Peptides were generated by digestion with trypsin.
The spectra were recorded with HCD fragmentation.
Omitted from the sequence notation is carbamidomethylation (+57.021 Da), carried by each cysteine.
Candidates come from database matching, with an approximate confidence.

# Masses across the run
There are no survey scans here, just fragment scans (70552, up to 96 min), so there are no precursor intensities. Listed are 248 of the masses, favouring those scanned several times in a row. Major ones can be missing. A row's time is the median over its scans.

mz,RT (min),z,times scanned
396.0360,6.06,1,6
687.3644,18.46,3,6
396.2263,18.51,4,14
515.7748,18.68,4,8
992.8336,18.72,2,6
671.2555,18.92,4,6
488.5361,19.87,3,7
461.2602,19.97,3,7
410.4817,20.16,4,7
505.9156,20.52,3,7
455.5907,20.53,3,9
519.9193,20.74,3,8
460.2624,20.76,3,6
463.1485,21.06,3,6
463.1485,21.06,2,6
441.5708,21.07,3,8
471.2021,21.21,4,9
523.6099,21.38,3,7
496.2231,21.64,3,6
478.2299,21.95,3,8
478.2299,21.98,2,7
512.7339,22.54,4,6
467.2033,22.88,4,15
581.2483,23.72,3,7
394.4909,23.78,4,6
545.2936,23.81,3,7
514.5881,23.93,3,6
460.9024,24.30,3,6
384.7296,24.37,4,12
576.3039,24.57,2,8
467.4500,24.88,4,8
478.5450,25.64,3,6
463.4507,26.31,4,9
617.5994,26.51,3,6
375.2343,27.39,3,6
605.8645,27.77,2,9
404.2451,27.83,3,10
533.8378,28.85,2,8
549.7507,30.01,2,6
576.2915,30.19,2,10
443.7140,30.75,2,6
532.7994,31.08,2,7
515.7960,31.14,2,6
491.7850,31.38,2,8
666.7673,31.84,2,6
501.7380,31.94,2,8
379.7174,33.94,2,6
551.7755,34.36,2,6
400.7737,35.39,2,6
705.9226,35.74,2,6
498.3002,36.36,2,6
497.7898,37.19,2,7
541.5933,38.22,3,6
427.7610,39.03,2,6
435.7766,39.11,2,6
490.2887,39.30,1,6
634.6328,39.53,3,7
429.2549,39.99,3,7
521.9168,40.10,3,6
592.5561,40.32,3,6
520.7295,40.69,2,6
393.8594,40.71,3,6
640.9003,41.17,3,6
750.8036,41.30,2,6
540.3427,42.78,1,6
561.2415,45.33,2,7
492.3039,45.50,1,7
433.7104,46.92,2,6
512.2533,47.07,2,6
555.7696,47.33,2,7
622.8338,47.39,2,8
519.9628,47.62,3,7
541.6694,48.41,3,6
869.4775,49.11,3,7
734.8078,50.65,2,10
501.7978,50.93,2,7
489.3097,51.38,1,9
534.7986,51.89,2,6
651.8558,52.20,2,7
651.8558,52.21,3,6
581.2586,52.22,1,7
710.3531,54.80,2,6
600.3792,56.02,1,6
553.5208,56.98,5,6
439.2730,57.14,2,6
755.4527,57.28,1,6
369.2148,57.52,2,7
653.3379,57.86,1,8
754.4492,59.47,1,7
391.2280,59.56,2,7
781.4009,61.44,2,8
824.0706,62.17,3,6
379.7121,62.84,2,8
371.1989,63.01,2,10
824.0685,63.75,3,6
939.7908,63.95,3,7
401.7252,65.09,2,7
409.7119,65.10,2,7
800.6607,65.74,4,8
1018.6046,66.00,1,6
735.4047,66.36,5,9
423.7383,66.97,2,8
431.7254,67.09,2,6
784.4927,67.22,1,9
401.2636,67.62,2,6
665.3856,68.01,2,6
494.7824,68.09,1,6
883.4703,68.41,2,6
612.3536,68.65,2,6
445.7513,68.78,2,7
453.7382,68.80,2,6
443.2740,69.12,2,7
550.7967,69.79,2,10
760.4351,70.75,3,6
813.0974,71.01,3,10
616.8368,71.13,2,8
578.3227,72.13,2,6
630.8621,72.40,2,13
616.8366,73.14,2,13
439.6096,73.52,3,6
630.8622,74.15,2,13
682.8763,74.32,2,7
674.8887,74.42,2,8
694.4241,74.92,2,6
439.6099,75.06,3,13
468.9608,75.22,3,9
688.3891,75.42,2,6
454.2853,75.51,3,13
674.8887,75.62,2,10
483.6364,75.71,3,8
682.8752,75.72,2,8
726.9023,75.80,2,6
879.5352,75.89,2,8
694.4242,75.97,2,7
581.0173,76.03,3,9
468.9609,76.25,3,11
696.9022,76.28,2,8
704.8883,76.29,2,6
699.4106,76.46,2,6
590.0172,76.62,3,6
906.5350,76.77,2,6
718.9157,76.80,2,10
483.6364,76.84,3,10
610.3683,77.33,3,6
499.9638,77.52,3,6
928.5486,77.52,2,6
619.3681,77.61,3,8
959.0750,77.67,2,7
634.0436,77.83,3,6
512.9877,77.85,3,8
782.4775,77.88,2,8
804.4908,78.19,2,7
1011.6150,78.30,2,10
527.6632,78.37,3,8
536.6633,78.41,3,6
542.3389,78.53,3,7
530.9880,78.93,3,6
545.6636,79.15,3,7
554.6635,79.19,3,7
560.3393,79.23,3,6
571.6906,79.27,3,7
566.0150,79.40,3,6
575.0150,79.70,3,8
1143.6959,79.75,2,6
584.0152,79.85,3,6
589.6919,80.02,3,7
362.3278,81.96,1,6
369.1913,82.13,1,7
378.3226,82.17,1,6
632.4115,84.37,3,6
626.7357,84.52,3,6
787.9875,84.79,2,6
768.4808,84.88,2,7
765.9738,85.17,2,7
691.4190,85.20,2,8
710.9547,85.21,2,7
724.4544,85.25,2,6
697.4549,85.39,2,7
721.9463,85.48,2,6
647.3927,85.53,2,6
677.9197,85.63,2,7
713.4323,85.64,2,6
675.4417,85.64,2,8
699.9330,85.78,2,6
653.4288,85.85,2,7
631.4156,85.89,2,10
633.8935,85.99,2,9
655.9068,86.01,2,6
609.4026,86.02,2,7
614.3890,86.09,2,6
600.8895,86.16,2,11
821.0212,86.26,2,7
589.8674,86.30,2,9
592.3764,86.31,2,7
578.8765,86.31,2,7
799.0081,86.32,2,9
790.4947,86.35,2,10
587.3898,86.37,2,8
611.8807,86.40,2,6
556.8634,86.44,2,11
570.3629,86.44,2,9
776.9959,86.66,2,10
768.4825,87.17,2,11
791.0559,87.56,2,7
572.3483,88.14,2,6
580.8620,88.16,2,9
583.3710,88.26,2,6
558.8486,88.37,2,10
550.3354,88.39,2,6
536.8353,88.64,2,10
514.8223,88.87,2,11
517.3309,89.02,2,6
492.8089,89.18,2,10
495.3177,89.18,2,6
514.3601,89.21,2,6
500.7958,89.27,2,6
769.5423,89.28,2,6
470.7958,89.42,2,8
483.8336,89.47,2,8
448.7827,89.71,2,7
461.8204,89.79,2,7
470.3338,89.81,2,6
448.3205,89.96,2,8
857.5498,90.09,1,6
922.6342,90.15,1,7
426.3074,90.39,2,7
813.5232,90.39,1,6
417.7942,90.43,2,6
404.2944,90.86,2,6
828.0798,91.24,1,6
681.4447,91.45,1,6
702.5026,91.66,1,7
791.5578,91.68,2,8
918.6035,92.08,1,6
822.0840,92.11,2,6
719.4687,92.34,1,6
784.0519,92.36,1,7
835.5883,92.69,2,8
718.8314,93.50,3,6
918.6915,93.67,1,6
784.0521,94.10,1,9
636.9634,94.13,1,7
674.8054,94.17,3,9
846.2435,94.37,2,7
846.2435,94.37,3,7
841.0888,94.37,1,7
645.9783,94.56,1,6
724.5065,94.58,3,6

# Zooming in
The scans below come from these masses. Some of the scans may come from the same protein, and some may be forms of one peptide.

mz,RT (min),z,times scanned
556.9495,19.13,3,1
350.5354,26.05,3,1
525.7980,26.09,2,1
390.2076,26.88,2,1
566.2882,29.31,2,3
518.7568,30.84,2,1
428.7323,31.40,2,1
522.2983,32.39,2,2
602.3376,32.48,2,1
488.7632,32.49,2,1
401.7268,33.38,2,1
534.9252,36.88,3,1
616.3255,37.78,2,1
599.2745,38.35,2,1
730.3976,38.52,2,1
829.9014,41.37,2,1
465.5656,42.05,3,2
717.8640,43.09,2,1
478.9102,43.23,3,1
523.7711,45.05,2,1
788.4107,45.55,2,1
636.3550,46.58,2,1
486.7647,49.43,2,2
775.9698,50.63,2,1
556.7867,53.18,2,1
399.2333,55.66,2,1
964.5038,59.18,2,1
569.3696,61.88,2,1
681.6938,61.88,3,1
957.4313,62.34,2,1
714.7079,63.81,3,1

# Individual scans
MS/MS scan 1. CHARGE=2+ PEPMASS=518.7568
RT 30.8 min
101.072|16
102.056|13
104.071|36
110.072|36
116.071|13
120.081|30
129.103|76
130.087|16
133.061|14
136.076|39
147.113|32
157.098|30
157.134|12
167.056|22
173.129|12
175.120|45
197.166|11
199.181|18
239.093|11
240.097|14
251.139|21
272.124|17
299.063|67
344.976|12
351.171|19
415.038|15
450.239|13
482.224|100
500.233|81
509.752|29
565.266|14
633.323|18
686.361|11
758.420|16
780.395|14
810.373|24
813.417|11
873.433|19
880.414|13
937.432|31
Fragment ions:
147.113	y1
351.171	y3
450.239	y4
565.266	y5
880.414	y8
937.432	y9
157.098	b2
272.124	b3
130.087	y1-NH3
873.433	y9-CH4SO
129.103	a2
509.752	parent-H2O^2
Interpretation: VGDSIDVGM(ox)K
Reliability: 99%

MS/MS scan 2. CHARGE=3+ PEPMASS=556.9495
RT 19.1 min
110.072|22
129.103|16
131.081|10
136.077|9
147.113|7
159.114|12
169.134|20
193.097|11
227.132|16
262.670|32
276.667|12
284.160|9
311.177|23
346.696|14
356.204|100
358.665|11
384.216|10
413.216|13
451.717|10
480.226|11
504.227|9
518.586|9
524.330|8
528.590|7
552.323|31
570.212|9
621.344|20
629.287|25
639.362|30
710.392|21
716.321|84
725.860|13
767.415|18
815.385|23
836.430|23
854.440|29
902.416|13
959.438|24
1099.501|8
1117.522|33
Fragment ions:
147.113	y1
413.216	y3
629.287	y5
716.321	y6
358.665	y6^2
815.385	y7
902.416	y8
451.717	y8^2
959.438	y9
480.226	y9^2
1117.522	y11
356.204	b3
227.132	b4^2
552.323	b5
276.667	b5^2
639.362	b6
710.392	b7
767.415	b8
384.216	b8^2
854.440	b9
129.103	y1-H2O
1099.501	y11-H2O
621.344	b6-H2O
311.177	b6-H2O^2
346.696	b7-H2O^2
836.430	b9-H2O
524.330	a5
284.160	internal PVS
110.072	immonium H
Interpretation: RAQPVSAGSVSSEHEK
Reliability: 99%

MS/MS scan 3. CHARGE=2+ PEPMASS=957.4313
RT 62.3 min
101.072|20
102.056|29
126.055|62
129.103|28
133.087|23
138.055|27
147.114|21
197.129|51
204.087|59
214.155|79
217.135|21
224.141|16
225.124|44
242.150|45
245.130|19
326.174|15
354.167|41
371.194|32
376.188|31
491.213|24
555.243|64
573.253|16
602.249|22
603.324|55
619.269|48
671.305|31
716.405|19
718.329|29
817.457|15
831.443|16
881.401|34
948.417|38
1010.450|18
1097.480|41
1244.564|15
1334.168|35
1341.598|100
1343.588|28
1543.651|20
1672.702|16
Fragment ions:
147.114	y1
376.188	y3
491.213	y4
619.269	y5
718.329	y6
881.401	y7
1010.450	y8
1097.480	y9
1244.564	y10
1341.598	y11
671.305	y11^2
1543.651	y13
1672.702	y14
242.150	b2
371.194	b3
573.253	b5
129.103	y1-H2O
602.249	y5-NH3
224.141	b2-H2O
225.124	b2-NH3
354.167	b3-NH3
555.243	b5-H2O
101.072	a1
214.155	a2
948.417	parent-H2O^2
217.135	internal PF-CO
245.130	internal PF
102.056	immonium E
Interpretation: QLESDPFSEYVQDNDK
Reliability: 99%

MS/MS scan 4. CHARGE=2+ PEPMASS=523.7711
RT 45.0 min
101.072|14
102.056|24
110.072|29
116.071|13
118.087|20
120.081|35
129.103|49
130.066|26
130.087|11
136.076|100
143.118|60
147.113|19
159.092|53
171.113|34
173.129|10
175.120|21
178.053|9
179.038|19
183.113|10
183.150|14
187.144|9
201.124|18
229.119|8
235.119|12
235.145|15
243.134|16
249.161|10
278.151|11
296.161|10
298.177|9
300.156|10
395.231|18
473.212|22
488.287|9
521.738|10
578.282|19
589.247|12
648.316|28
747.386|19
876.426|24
Fragment ions:
175.120	y1
488.287	y4
648.316	y5
747.386	y6
876.426	y7
171.113	b2
300.156	b3
143.118	a2
102.056	immonium E
Interpretation: GIEVCELAR
Reliability: 99%

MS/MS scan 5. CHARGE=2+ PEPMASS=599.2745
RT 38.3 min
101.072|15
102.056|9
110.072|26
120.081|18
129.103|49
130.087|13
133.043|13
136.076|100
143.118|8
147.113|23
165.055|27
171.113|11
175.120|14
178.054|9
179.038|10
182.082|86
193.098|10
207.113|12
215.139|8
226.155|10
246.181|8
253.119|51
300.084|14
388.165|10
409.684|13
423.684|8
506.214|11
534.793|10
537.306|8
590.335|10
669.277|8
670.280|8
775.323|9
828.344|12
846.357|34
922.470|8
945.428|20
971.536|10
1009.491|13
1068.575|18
Fragment ions:
182.082	y1
253.119	y2
775.323	b6
388.165	b6^2
846.357	b7
423.684	b7^2
945.428	b8
828.344	b7-H2O
143.118	internal AV-CO
171.113	internal AV
110.072	immonium H
133.043	immonium C(cam)
136.076	immonium Y
Interpretation: YCVHNTAVAY
Reliability: 75%
Alternatives: something else 25%

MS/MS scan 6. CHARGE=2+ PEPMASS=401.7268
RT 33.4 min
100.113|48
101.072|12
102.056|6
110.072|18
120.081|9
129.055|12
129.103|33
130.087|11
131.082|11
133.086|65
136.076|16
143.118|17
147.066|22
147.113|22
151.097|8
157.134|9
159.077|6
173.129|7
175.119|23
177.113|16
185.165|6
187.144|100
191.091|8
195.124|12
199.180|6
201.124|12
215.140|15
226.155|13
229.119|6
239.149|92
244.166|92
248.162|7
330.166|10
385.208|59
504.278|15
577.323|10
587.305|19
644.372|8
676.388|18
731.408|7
Fragment ions:
175.119	y1
504.278	y4
731.408	y7
101.072	a2
102.056	immonium E
Interpretation: AGGIESLR
Reliability: 75%
Alternatives: something else 25%

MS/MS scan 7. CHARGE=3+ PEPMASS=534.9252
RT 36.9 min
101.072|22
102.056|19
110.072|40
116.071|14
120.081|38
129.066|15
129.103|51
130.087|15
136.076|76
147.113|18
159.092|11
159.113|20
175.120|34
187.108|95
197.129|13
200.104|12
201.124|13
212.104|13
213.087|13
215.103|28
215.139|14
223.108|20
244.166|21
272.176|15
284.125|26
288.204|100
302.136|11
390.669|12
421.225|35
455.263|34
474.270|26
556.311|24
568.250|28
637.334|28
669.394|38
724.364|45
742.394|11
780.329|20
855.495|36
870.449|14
Fragment ions:
175.120	y1
288.204	y2
474.270	y4
637.334	y5
724.364	y6
568.250	b5
780.329	b7
390.669	b7^2
284.125	internal DVS-H2O
302.136	internal DVS
101.072	immonium Q
110.072	immonium H
136.076	immonium Y
Interpretation: STQHNPDVSYADLR
Reliability: 99%

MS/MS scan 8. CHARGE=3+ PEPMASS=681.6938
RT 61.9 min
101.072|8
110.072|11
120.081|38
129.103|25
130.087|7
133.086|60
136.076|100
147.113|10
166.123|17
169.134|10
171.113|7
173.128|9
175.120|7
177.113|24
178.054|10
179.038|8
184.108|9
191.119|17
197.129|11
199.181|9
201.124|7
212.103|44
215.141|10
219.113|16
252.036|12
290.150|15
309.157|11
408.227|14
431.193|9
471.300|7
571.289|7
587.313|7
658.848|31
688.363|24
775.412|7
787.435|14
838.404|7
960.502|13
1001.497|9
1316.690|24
Fragment ions:
147.113	y1
587.313	y5
688.363	y6
787.435	y7
1316.690	y12
658.848	y12^2
130.087	y1-NH3
184.108	y3-H2O^2
129.103	a2
169.134	internal PV-CO
173.128	internal VT-CO
191.119	internal FA-CO
197.129	internal PV
201.124	internal VT
212.103	internal PN
219.113	internal FA
309.157	internal PNP
408.227	internal PNPV
431.193	internal PFAD
110.072	immonium H
120.081	immonium F
136.076	immonium Y
Interpretation: GVYPNPVPFADVVTTTTHK
Reliability: 90%

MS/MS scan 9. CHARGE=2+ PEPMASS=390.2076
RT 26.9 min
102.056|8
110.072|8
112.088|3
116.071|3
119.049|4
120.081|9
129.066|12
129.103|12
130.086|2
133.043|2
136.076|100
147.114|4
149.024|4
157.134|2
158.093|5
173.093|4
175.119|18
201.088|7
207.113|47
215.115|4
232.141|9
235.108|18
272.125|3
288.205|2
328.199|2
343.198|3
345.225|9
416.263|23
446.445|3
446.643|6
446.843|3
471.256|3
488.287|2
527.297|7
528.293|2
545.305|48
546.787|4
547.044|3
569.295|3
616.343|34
Fragment ions:
175.119	y1
232.141	y2
345.225	y3
416.263	y4
545.305	y5
616.343	y6
235.108	b2
158.093	y1-NH3
215.115	y2-NH3
328.199	y3-NH3
527.297	y5-H2O
207.113	a2
173.093	internal AE-CO
201.088	internal AE
272.125	internal AEA
102.056	immonium E
112.088	immonium R-NH3
136.076	immonium Y
Interpretation: YAEAIGR
Reliability: 99%

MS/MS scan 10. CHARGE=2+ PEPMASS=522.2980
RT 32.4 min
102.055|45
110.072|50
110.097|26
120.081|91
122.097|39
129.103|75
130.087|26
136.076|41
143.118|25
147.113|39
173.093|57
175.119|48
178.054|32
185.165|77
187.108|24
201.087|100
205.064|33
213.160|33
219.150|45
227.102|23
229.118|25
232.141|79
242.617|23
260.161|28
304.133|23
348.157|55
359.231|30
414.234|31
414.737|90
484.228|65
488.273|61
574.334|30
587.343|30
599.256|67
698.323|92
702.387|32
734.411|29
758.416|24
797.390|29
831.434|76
Fragment ions:
175.119	y1
574.334	y5
702.387	y6
831.434	y7
213.160	b2
185.165	a2
102.055	immonium E
Interpretation: VLEQAQSIR
Reliability: 99%

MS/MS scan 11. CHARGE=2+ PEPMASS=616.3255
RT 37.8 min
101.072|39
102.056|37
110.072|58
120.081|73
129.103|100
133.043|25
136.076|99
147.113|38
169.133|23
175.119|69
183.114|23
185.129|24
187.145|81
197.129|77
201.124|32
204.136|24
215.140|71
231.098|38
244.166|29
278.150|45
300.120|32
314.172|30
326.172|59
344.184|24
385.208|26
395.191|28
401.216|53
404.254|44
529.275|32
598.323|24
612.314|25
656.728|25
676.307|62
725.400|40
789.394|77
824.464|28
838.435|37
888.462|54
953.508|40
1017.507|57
Fragment ions:
175.119	y1
401.216	y3
529.275	y4
676.307	y5
789.394	y6
888.462	y7
1017.507	y8
215.140	b2
344.184	b3
612.314	y5-CH4SO
725.400	y6-CH4SO
824.464	y7-CH4SO
953.508	y8-CH4SO
197.129	b2-H2O
326.172	b3-H2O
187.145	a2
101.072	immonium Q
102.056	immonium E
Interpretation: LTEVLM(ox)QPER
Reliability: 99%

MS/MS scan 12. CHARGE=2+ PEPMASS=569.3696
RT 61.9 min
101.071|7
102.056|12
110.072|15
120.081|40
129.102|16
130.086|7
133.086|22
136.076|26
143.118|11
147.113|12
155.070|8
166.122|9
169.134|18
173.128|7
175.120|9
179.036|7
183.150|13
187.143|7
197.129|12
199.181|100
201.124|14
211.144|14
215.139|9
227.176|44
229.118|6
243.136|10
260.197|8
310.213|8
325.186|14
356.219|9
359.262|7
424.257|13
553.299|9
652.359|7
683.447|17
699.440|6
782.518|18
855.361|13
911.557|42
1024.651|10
Fragment ions:
147.113	y1
260.197	y2
359.262	y3
683.447	y6
782.518	y7
911.557	y8
1024.651	y9
227.176	b2
356.219	b3
129.102	y1-H2O
130.086	y1-NH3
199.181	a2
183.150	internal PL-CO
201.124	internal EV-CO
211.144	internal PL
215.139	internal LE-CO
229.118	internal EV
243.136	internal LE
310.213	internal PLV
325.186	internal NPL
424.257	internal VNPL
102.056	immonium E
Interpretation: LLEVNPLVIK
Reliability: 99%

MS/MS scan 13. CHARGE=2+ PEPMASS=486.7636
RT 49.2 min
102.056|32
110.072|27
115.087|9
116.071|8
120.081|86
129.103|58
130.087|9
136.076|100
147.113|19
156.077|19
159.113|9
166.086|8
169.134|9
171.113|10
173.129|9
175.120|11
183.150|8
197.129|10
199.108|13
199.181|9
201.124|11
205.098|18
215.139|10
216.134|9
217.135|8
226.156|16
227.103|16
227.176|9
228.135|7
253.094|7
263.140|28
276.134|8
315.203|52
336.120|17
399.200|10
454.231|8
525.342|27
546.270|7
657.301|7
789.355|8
Fragment ions: no ion series assigned
Interpretation: unknown

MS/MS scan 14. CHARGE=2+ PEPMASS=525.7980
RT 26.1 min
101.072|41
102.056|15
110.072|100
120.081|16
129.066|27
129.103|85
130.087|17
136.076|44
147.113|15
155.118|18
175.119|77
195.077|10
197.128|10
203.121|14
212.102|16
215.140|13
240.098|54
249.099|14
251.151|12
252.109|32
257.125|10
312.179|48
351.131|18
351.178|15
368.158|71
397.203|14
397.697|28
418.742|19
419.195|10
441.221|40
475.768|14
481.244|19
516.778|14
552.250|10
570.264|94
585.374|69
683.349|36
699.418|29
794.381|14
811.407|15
Fragment ions:
175.119	y1
585.374	y5
699.418	y6
418.742	y7^2
475.768	y8^2
351.178	b3
110.072	immonium H
Interpretation: VNHNPVTLR isolated at M+1
Reliability: 99%

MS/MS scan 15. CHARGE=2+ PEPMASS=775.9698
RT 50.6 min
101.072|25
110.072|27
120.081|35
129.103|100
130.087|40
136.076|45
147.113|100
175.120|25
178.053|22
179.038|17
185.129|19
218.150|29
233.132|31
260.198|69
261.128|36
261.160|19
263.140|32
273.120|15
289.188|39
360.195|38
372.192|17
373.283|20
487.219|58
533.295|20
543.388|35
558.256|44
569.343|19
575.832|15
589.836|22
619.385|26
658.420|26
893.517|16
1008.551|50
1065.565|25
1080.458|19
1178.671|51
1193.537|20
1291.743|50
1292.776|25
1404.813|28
Fragment ions:
147.113	y1
260.198	y2
373.283	y3
543.388	y5
658.420	y6
619.385	y11^2
185.129	b2
569.343	b5
893.517	b8
1008.551	b9
1065.565	b10
533.295	b10^2
1178.671	b11
589.836	b11^2
1291.743	b12
1404.813	b13
129.103	y1-H2O
130.087	y1-NH3
101.072	immonium Q
Interpretation: IAEVRPQVN(deam)GIILK
Reliability: 99%

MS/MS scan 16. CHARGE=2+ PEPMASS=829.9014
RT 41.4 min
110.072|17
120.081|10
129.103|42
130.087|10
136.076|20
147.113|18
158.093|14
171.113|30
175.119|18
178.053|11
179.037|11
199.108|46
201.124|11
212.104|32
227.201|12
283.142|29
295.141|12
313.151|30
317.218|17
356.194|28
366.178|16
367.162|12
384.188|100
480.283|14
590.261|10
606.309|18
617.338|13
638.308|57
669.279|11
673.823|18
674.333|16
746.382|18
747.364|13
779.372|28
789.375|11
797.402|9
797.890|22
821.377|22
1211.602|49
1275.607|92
Fragment ions:
147.113	y1
317.218	y3
480.283	y4
617.338	y5
746.382	y6
1275.607	y11
638.308	y11^2
673.823	y12^2
779.372	y14^2
199.108	b2
313.151	b3
384.188	b4
590.261	b11^2
129.103	y1-H2O
130.087	y1-NH3
1211.602	y11-CH4SO
606.309	y11-CH4SO^2
295.141	b3-H2O
366.178	b4-H2O
367.162	b4-NH3
171.113	a2
356.194	a4
821.377	parent-NH3^2
212.104	internal PN
283.142	internal PNA
110.072	immonium H
136.076	immonium Y
Interpretation: TPNAPGM(ox)LDEHYGLK
Reliability: 98%

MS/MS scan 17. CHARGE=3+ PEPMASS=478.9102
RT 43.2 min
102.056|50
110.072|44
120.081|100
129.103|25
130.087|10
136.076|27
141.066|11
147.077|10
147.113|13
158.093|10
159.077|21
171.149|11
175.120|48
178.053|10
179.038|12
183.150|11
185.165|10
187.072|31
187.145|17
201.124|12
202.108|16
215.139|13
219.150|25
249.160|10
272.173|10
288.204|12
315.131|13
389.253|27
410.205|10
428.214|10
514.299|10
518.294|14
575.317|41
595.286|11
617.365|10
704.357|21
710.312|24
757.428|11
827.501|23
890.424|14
Fragment ions:
175.120	y1
288.204	y2
389.253	y3
518.294	y4
575.317	y5
704.357	y6
890.424	y8
158.093	y1-NH3
315.131	b4-H2O
428.214	b5-H2O
147.077	a2
102.056	immonium E
Interpretation: SSASLVGEEGETLR
Reliability: 95%

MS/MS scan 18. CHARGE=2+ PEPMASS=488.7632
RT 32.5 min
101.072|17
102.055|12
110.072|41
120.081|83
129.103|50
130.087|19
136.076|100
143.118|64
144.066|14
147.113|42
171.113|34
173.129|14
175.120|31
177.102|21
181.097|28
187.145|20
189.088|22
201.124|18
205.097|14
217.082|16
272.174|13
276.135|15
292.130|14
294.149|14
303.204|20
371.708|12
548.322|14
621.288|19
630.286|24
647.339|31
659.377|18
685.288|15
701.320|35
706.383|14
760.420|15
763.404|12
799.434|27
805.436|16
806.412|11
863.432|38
Fragment ions:
147.113	y1
303.204	y3
659.377	y6
806.412	y7
863.432	y8
171.113	b2
129.103	y1-H2O
130.087	y1-NH3
799.434	y8-CH4SO
143.118	a2
102.055	immonium E
Interpretation: LGM(ox)ENIGVK
Reliability: 99%

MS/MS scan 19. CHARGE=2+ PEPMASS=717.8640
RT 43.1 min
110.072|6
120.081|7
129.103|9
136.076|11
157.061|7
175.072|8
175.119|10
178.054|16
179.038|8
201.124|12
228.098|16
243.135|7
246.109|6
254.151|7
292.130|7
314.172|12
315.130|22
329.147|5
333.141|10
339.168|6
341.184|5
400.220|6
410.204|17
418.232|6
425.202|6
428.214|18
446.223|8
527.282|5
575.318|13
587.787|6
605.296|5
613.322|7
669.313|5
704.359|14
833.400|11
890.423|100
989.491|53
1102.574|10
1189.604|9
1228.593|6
Same neutral mass as scan 17, in a different charge state and at about the same time. Recurring here: scan 17's y1, y5, y6 and y8.
Fragment ions:
175.119	y1
575.318	y5
704.359	y6
833.400	y7
890.423	y8
989.491	y9
1102.574	y10
1189.604	y11
175.072	b2
246.109	b3
333.141	b4
446.223	b5
157.061	b2-H2O
228.098	b3-H2O
315.130	b4-H2O
428.214	b5-H2O
527.282	b6-H2O
418.232	a5
201.124	internal SL
Interpretation: SSASLVGEEGETLR
Reliability: 99%

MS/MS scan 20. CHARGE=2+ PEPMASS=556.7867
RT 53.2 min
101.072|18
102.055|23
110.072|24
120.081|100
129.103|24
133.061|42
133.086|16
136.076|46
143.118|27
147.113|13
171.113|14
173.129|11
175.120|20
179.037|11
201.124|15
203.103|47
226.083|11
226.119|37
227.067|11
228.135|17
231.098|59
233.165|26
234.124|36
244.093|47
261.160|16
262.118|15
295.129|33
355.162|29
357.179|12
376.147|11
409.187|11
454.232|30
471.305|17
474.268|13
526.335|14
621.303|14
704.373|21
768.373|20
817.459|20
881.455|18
Fragment ions:
175.120	y1
474.268	y4
621.303	y5
768.373	y6
881.455	y7
231.098	b2
704.373	y6-CH4SO
817.459	y7-CH4SO
203.103	a2
102.055	immonium E
120.081	immonium F
Interpretation: TELFM(ox)DIAR isolated at M+1
Reliability: 90%

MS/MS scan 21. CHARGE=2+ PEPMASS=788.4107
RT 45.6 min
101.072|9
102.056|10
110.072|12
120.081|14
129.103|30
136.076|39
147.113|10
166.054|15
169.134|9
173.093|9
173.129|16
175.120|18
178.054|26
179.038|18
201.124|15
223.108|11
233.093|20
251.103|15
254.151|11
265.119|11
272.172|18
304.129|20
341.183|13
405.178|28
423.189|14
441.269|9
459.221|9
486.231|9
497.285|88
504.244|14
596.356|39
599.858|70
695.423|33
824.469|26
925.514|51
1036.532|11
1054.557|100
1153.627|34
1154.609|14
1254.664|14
Fragment ions:
175.120	y1
272.172	y2
497.285	y4
596.356	y5
695.423	y6
824.469	y7
925.514	y8
1054.557	y9
1153.627	y10
1254.664	y11
251.103	b2
423.189	b4
233.093	b2-H2O
304.129	b3-H2O
405.178	b4-H2O
504.244	b5-H2O
223.108	a2
173.093	internal AT
173.129	internal TV-CO
201.124	internal TV
101.072	immonium Q
102.056	immonium E
136.076	immonium Y
Interpretation: YSATVETEVVPQPR
Reliability: 99%

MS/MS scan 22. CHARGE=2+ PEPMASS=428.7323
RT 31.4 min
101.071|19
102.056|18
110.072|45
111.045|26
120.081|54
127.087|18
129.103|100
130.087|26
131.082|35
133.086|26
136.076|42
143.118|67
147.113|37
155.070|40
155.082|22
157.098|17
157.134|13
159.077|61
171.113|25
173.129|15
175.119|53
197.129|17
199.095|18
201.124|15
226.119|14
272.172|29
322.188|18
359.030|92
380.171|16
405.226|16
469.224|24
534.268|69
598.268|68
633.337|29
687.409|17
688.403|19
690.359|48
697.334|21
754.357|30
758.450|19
Fragment ions:
175.119	y1
171.113	b2
143.118	a2
Interpretation: VAADDPLR
Reliability: 40%
Alternatives: something else 60%

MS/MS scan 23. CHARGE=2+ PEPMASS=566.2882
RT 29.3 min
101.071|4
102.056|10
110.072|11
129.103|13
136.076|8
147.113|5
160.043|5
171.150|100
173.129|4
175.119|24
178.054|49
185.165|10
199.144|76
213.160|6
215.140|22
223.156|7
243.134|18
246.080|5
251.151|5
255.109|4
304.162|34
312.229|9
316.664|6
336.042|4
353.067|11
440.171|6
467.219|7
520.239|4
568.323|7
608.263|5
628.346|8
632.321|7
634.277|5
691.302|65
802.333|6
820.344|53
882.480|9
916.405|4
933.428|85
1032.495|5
Fragment ions:
175.119	y1
304.162	y2
520.239	y4
634.277	y5
691.302	y6
820.344	y7
933.428	y8
467.219	y8^2
1032.495	y9
199.144	b2
312.229	b3
802.333	y7-H2O
916.405	y8-NH3
171.150	a2
185.165	internal VL-CO
213.160	internal VL
215.140	internal LE-CO
243.134	internal LE
102.056	immonium E
Interpretation: VVLEGNTDER
Reliability: 99%

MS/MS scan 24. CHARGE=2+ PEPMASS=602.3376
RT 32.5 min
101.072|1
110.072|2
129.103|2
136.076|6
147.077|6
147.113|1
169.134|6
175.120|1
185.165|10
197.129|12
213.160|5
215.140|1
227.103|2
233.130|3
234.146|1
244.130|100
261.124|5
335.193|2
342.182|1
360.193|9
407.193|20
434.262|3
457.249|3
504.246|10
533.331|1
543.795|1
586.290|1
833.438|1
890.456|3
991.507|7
Fragment ions:
147.113	y1
234.146	y2
335.193	y3
434.262	y4
533.331	y5
833.438	y8
890.456	y9
991.507	y10
213.160	b2
129.103	y1-H2O
543.795	y11-H2O^2
185.165	a2
Interpretation: VLTGDNAVVTSK
Reliability: 99%

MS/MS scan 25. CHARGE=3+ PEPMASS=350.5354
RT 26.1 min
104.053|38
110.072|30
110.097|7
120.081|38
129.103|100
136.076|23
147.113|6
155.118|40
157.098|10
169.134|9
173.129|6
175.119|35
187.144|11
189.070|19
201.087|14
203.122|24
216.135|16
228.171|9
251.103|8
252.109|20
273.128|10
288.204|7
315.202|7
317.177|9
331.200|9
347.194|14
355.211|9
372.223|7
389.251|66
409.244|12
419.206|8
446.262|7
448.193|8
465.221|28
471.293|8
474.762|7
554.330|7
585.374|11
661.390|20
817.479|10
Fragment ions:
175.119	y1
288.204	y2
389.251	y3
585.374	y5
465.221	b4
372.223	y3-NH3
471.293	y4-NH3
448.193	b4-NH3
273.128	b5-NH3^2
110.072	immonium H
Interpretation: VNHNPVTLR
Reliability: 99%

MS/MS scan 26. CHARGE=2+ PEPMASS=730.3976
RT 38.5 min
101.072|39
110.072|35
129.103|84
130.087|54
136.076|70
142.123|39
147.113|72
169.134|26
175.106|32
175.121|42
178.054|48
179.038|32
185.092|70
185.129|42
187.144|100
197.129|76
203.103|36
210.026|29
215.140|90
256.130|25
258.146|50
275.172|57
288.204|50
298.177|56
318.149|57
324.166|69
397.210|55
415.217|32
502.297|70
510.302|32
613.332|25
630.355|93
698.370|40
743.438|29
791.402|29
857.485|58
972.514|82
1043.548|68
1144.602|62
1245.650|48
Fragment ions:
147.113	y1
275.172	y2
502.297	y4
630.355	y5
743.438	y6
857.485	y7
972.514	y8
1043.548	y9
1144.602	y10
1245.650	y11
215.140	b2
129.103	y1-H2O
130.087	y1-NH3
258.146	y2-NH3
613.332	y5-NH3
197.129	b2-H2O
298.177	b3-H2O
187.144	a2
175.106	internal TT-CO
185.092	internal TT-H2O
203.103	internal TT
101.072	immonium Q
Interpretation: LTTTADNLQNIQK
Reliability: 99%

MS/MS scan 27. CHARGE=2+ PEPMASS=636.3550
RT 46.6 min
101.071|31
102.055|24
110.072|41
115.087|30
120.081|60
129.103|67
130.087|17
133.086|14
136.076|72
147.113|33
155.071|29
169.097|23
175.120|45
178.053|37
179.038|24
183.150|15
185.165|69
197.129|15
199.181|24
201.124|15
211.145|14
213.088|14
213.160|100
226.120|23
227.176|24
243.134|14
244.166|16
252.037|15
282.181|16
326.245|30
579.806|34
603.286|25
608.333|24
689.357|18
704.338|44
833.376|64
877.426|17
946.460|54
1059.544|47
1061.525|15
Fragment ions:
175.120	y1
603.286	y5
704.338	y6
833.376	y7
946.460	y8
1059.544	y9
213.160	b2
326.245	b3
185.165	a2
101.071	immonium Q
102.055	immonium E
Interpretation: VLLIETGQQDR
Reliability: 99%

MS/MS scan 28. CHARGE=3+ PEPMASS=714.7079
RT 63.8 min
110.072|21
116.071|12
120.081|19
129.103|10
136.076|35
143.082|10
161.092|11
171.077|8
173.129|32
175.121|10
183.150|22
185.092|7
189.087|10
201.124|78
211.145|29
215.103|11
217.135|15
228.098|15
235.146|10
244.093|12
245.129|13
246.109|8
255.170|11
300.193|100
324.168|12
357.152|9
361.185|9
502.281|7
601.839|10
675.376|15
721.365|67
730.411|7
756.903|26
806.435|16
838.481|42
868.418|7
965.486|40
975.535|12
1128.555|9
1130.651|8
Fragment ions:
175.121	y1
838.481	y8
975.535	y9
601.839	y12^2
675.376	y13^2
756.903	y14^2
806.435	y15^2
189.087	b2
246.109	b3
171.077	b2-H2O
228.098	b3-H2O
161.092	a2
244.093	internal GAD
110.072	immonium H
120.081	immonium F
136.076	immonium Y
Interpretation: STGADVVYFGGLHPEAGPLVR
Reliability: 90%

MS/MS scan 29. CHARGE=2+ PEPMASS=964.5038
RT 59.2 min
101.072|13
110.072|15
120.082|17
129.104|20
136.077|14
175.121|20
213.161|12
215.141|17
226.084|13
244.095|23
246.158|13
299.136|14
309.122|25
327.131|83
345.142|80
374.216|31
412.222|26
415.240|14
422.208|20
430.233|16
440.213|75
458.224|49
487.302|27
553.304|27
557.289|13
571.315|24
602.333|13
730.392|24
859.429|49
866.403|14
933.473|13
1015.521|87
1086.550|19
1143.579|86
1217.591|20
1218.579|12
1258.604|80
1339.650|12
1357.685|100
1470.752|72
Fragment ions:
175.121	y1
246.158	y2
374.216	y3
487.302	y4
602.333	y5
730.392	y6
859.429	y7
1015.521	y9
1086.550	y10
1143.579	y11
1258.604	y12
1357.685	y13
1470.752	y14
244.095	b2
345.142	b3
458.224	b4
571.315	b5
1339.650	y13-H2O
226.084	b2-H2O
327.131	b3-H2O
440.213	b4-H2O
553.304	b5-H2O
430.233	a4
213.161	internal IV
215.141	internal TI
101.072	immonium Q
Interpretation: ENTIIVDGAGVEQDIQAR
Reliability: 90%

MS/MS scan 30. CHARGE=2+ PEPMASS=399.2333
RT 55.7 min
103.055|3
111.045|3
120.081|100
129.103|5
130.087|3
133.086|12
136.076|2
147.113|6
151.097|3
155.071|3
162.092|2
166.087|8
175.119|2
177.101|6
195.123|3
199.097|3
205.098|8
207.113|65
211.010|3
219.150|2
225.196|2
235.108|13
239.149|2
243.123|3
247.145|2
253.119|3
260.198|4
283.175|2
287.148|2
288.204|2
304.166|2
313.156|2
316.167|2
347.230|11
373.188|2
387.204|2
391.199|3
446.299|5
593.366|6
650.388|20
Fragment ions:
147.113	y1
260.198	y2
347.230	y3
446.299	y4
593.366	y5
650.388	y6
205.098	b2
129.103	y1-H2O
130.087	y1-NH3
177.101	a2
219.150	internal FV-CO
247.145	internal FV
304.166	internal GFV
391.199	internal GFVS
120.081	immonium F
Interpretation: FGFVSLK
Reliability: 99%

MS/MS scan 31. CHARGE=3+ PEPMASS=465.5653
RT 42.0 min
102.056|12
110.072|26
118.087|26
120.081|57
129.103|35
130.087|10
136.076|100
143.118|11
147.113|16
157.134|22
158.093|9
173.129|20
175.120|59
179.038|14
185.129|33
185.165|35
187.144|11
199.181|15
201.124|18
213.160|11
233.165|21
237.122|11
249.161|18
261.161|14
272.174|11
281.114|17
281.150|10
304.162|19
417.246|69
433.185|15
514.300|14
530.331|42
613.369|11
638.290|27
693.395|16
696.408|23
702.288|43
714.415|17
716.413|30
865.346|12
Fragment ions:
175.120	y1
304.162	y2
417.246	y3
530.331	y4
693.395	y5
433.185	b3
702.288	b6
865.346	b7
158.093	y1-NH3
638.290	b6-CH4SO
102.056	immonium E
136.076	immonium Y
Interpretation: M(ox)REPGDYLIER
Reliability: 99%

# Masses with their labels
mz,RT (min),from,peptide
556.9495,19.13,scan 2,RAQPVSAGSVSSEHEK
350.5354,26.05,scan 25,VNHNPVTLR
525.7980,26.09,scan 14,VNHNPVTLR isolated at M+1
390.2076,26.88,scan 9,YAEAIGR
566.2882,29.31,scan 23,VVLEGNTDER
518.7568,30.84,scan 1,VGDSIDVGM(ox)K
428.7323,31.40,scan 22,VAADDPLR (only a guess)
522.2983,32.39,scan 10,VLEQAQSIR
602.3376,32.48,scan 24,VLTGDNAVVTSK
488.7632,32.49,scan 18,LGM(ox)ENIGVK
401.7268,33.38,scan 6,AGGIESLR (uncertain)
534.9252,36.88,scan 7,STQHNPDVSYADLR
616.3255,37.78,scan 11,LTEVLM(ox)QPER
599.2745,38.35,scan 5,YCVHNTAVAY (uncertain)
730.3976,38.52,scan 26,LTTTADNLQNIQK
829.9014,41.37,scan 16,TPNAPGM(ox)LDEHYGLK
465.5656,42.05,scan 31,M(ox)REPGDYLIER
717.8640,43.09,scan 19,SSASLVGEEGETLR
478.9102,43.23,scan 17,SSASLVGEEGETLR
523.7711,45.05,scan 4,GIEVCELAR
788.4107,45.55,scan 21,YSATVETEVVPQPR
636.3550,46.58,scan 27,VLLIETGQQDR
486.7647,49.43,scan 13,unlabelled
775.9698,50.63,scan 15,IAEVRPQVN(deam)GIILK
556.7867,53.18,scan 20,TELFM(ox)DIAR isolated at M+1
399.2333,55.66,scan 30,FGFVSLK
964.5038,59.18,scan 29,ENTIIVDGAGVEQDIQAR
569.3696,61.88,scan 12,LLEVNPLVIK
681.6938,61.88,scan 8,GVYPNPVPFADVVTTTTHK
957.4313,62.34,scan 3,QLESDPFSEYVQDNDK
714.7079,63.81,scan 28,STGADVVYFGGLHPEAGPLVR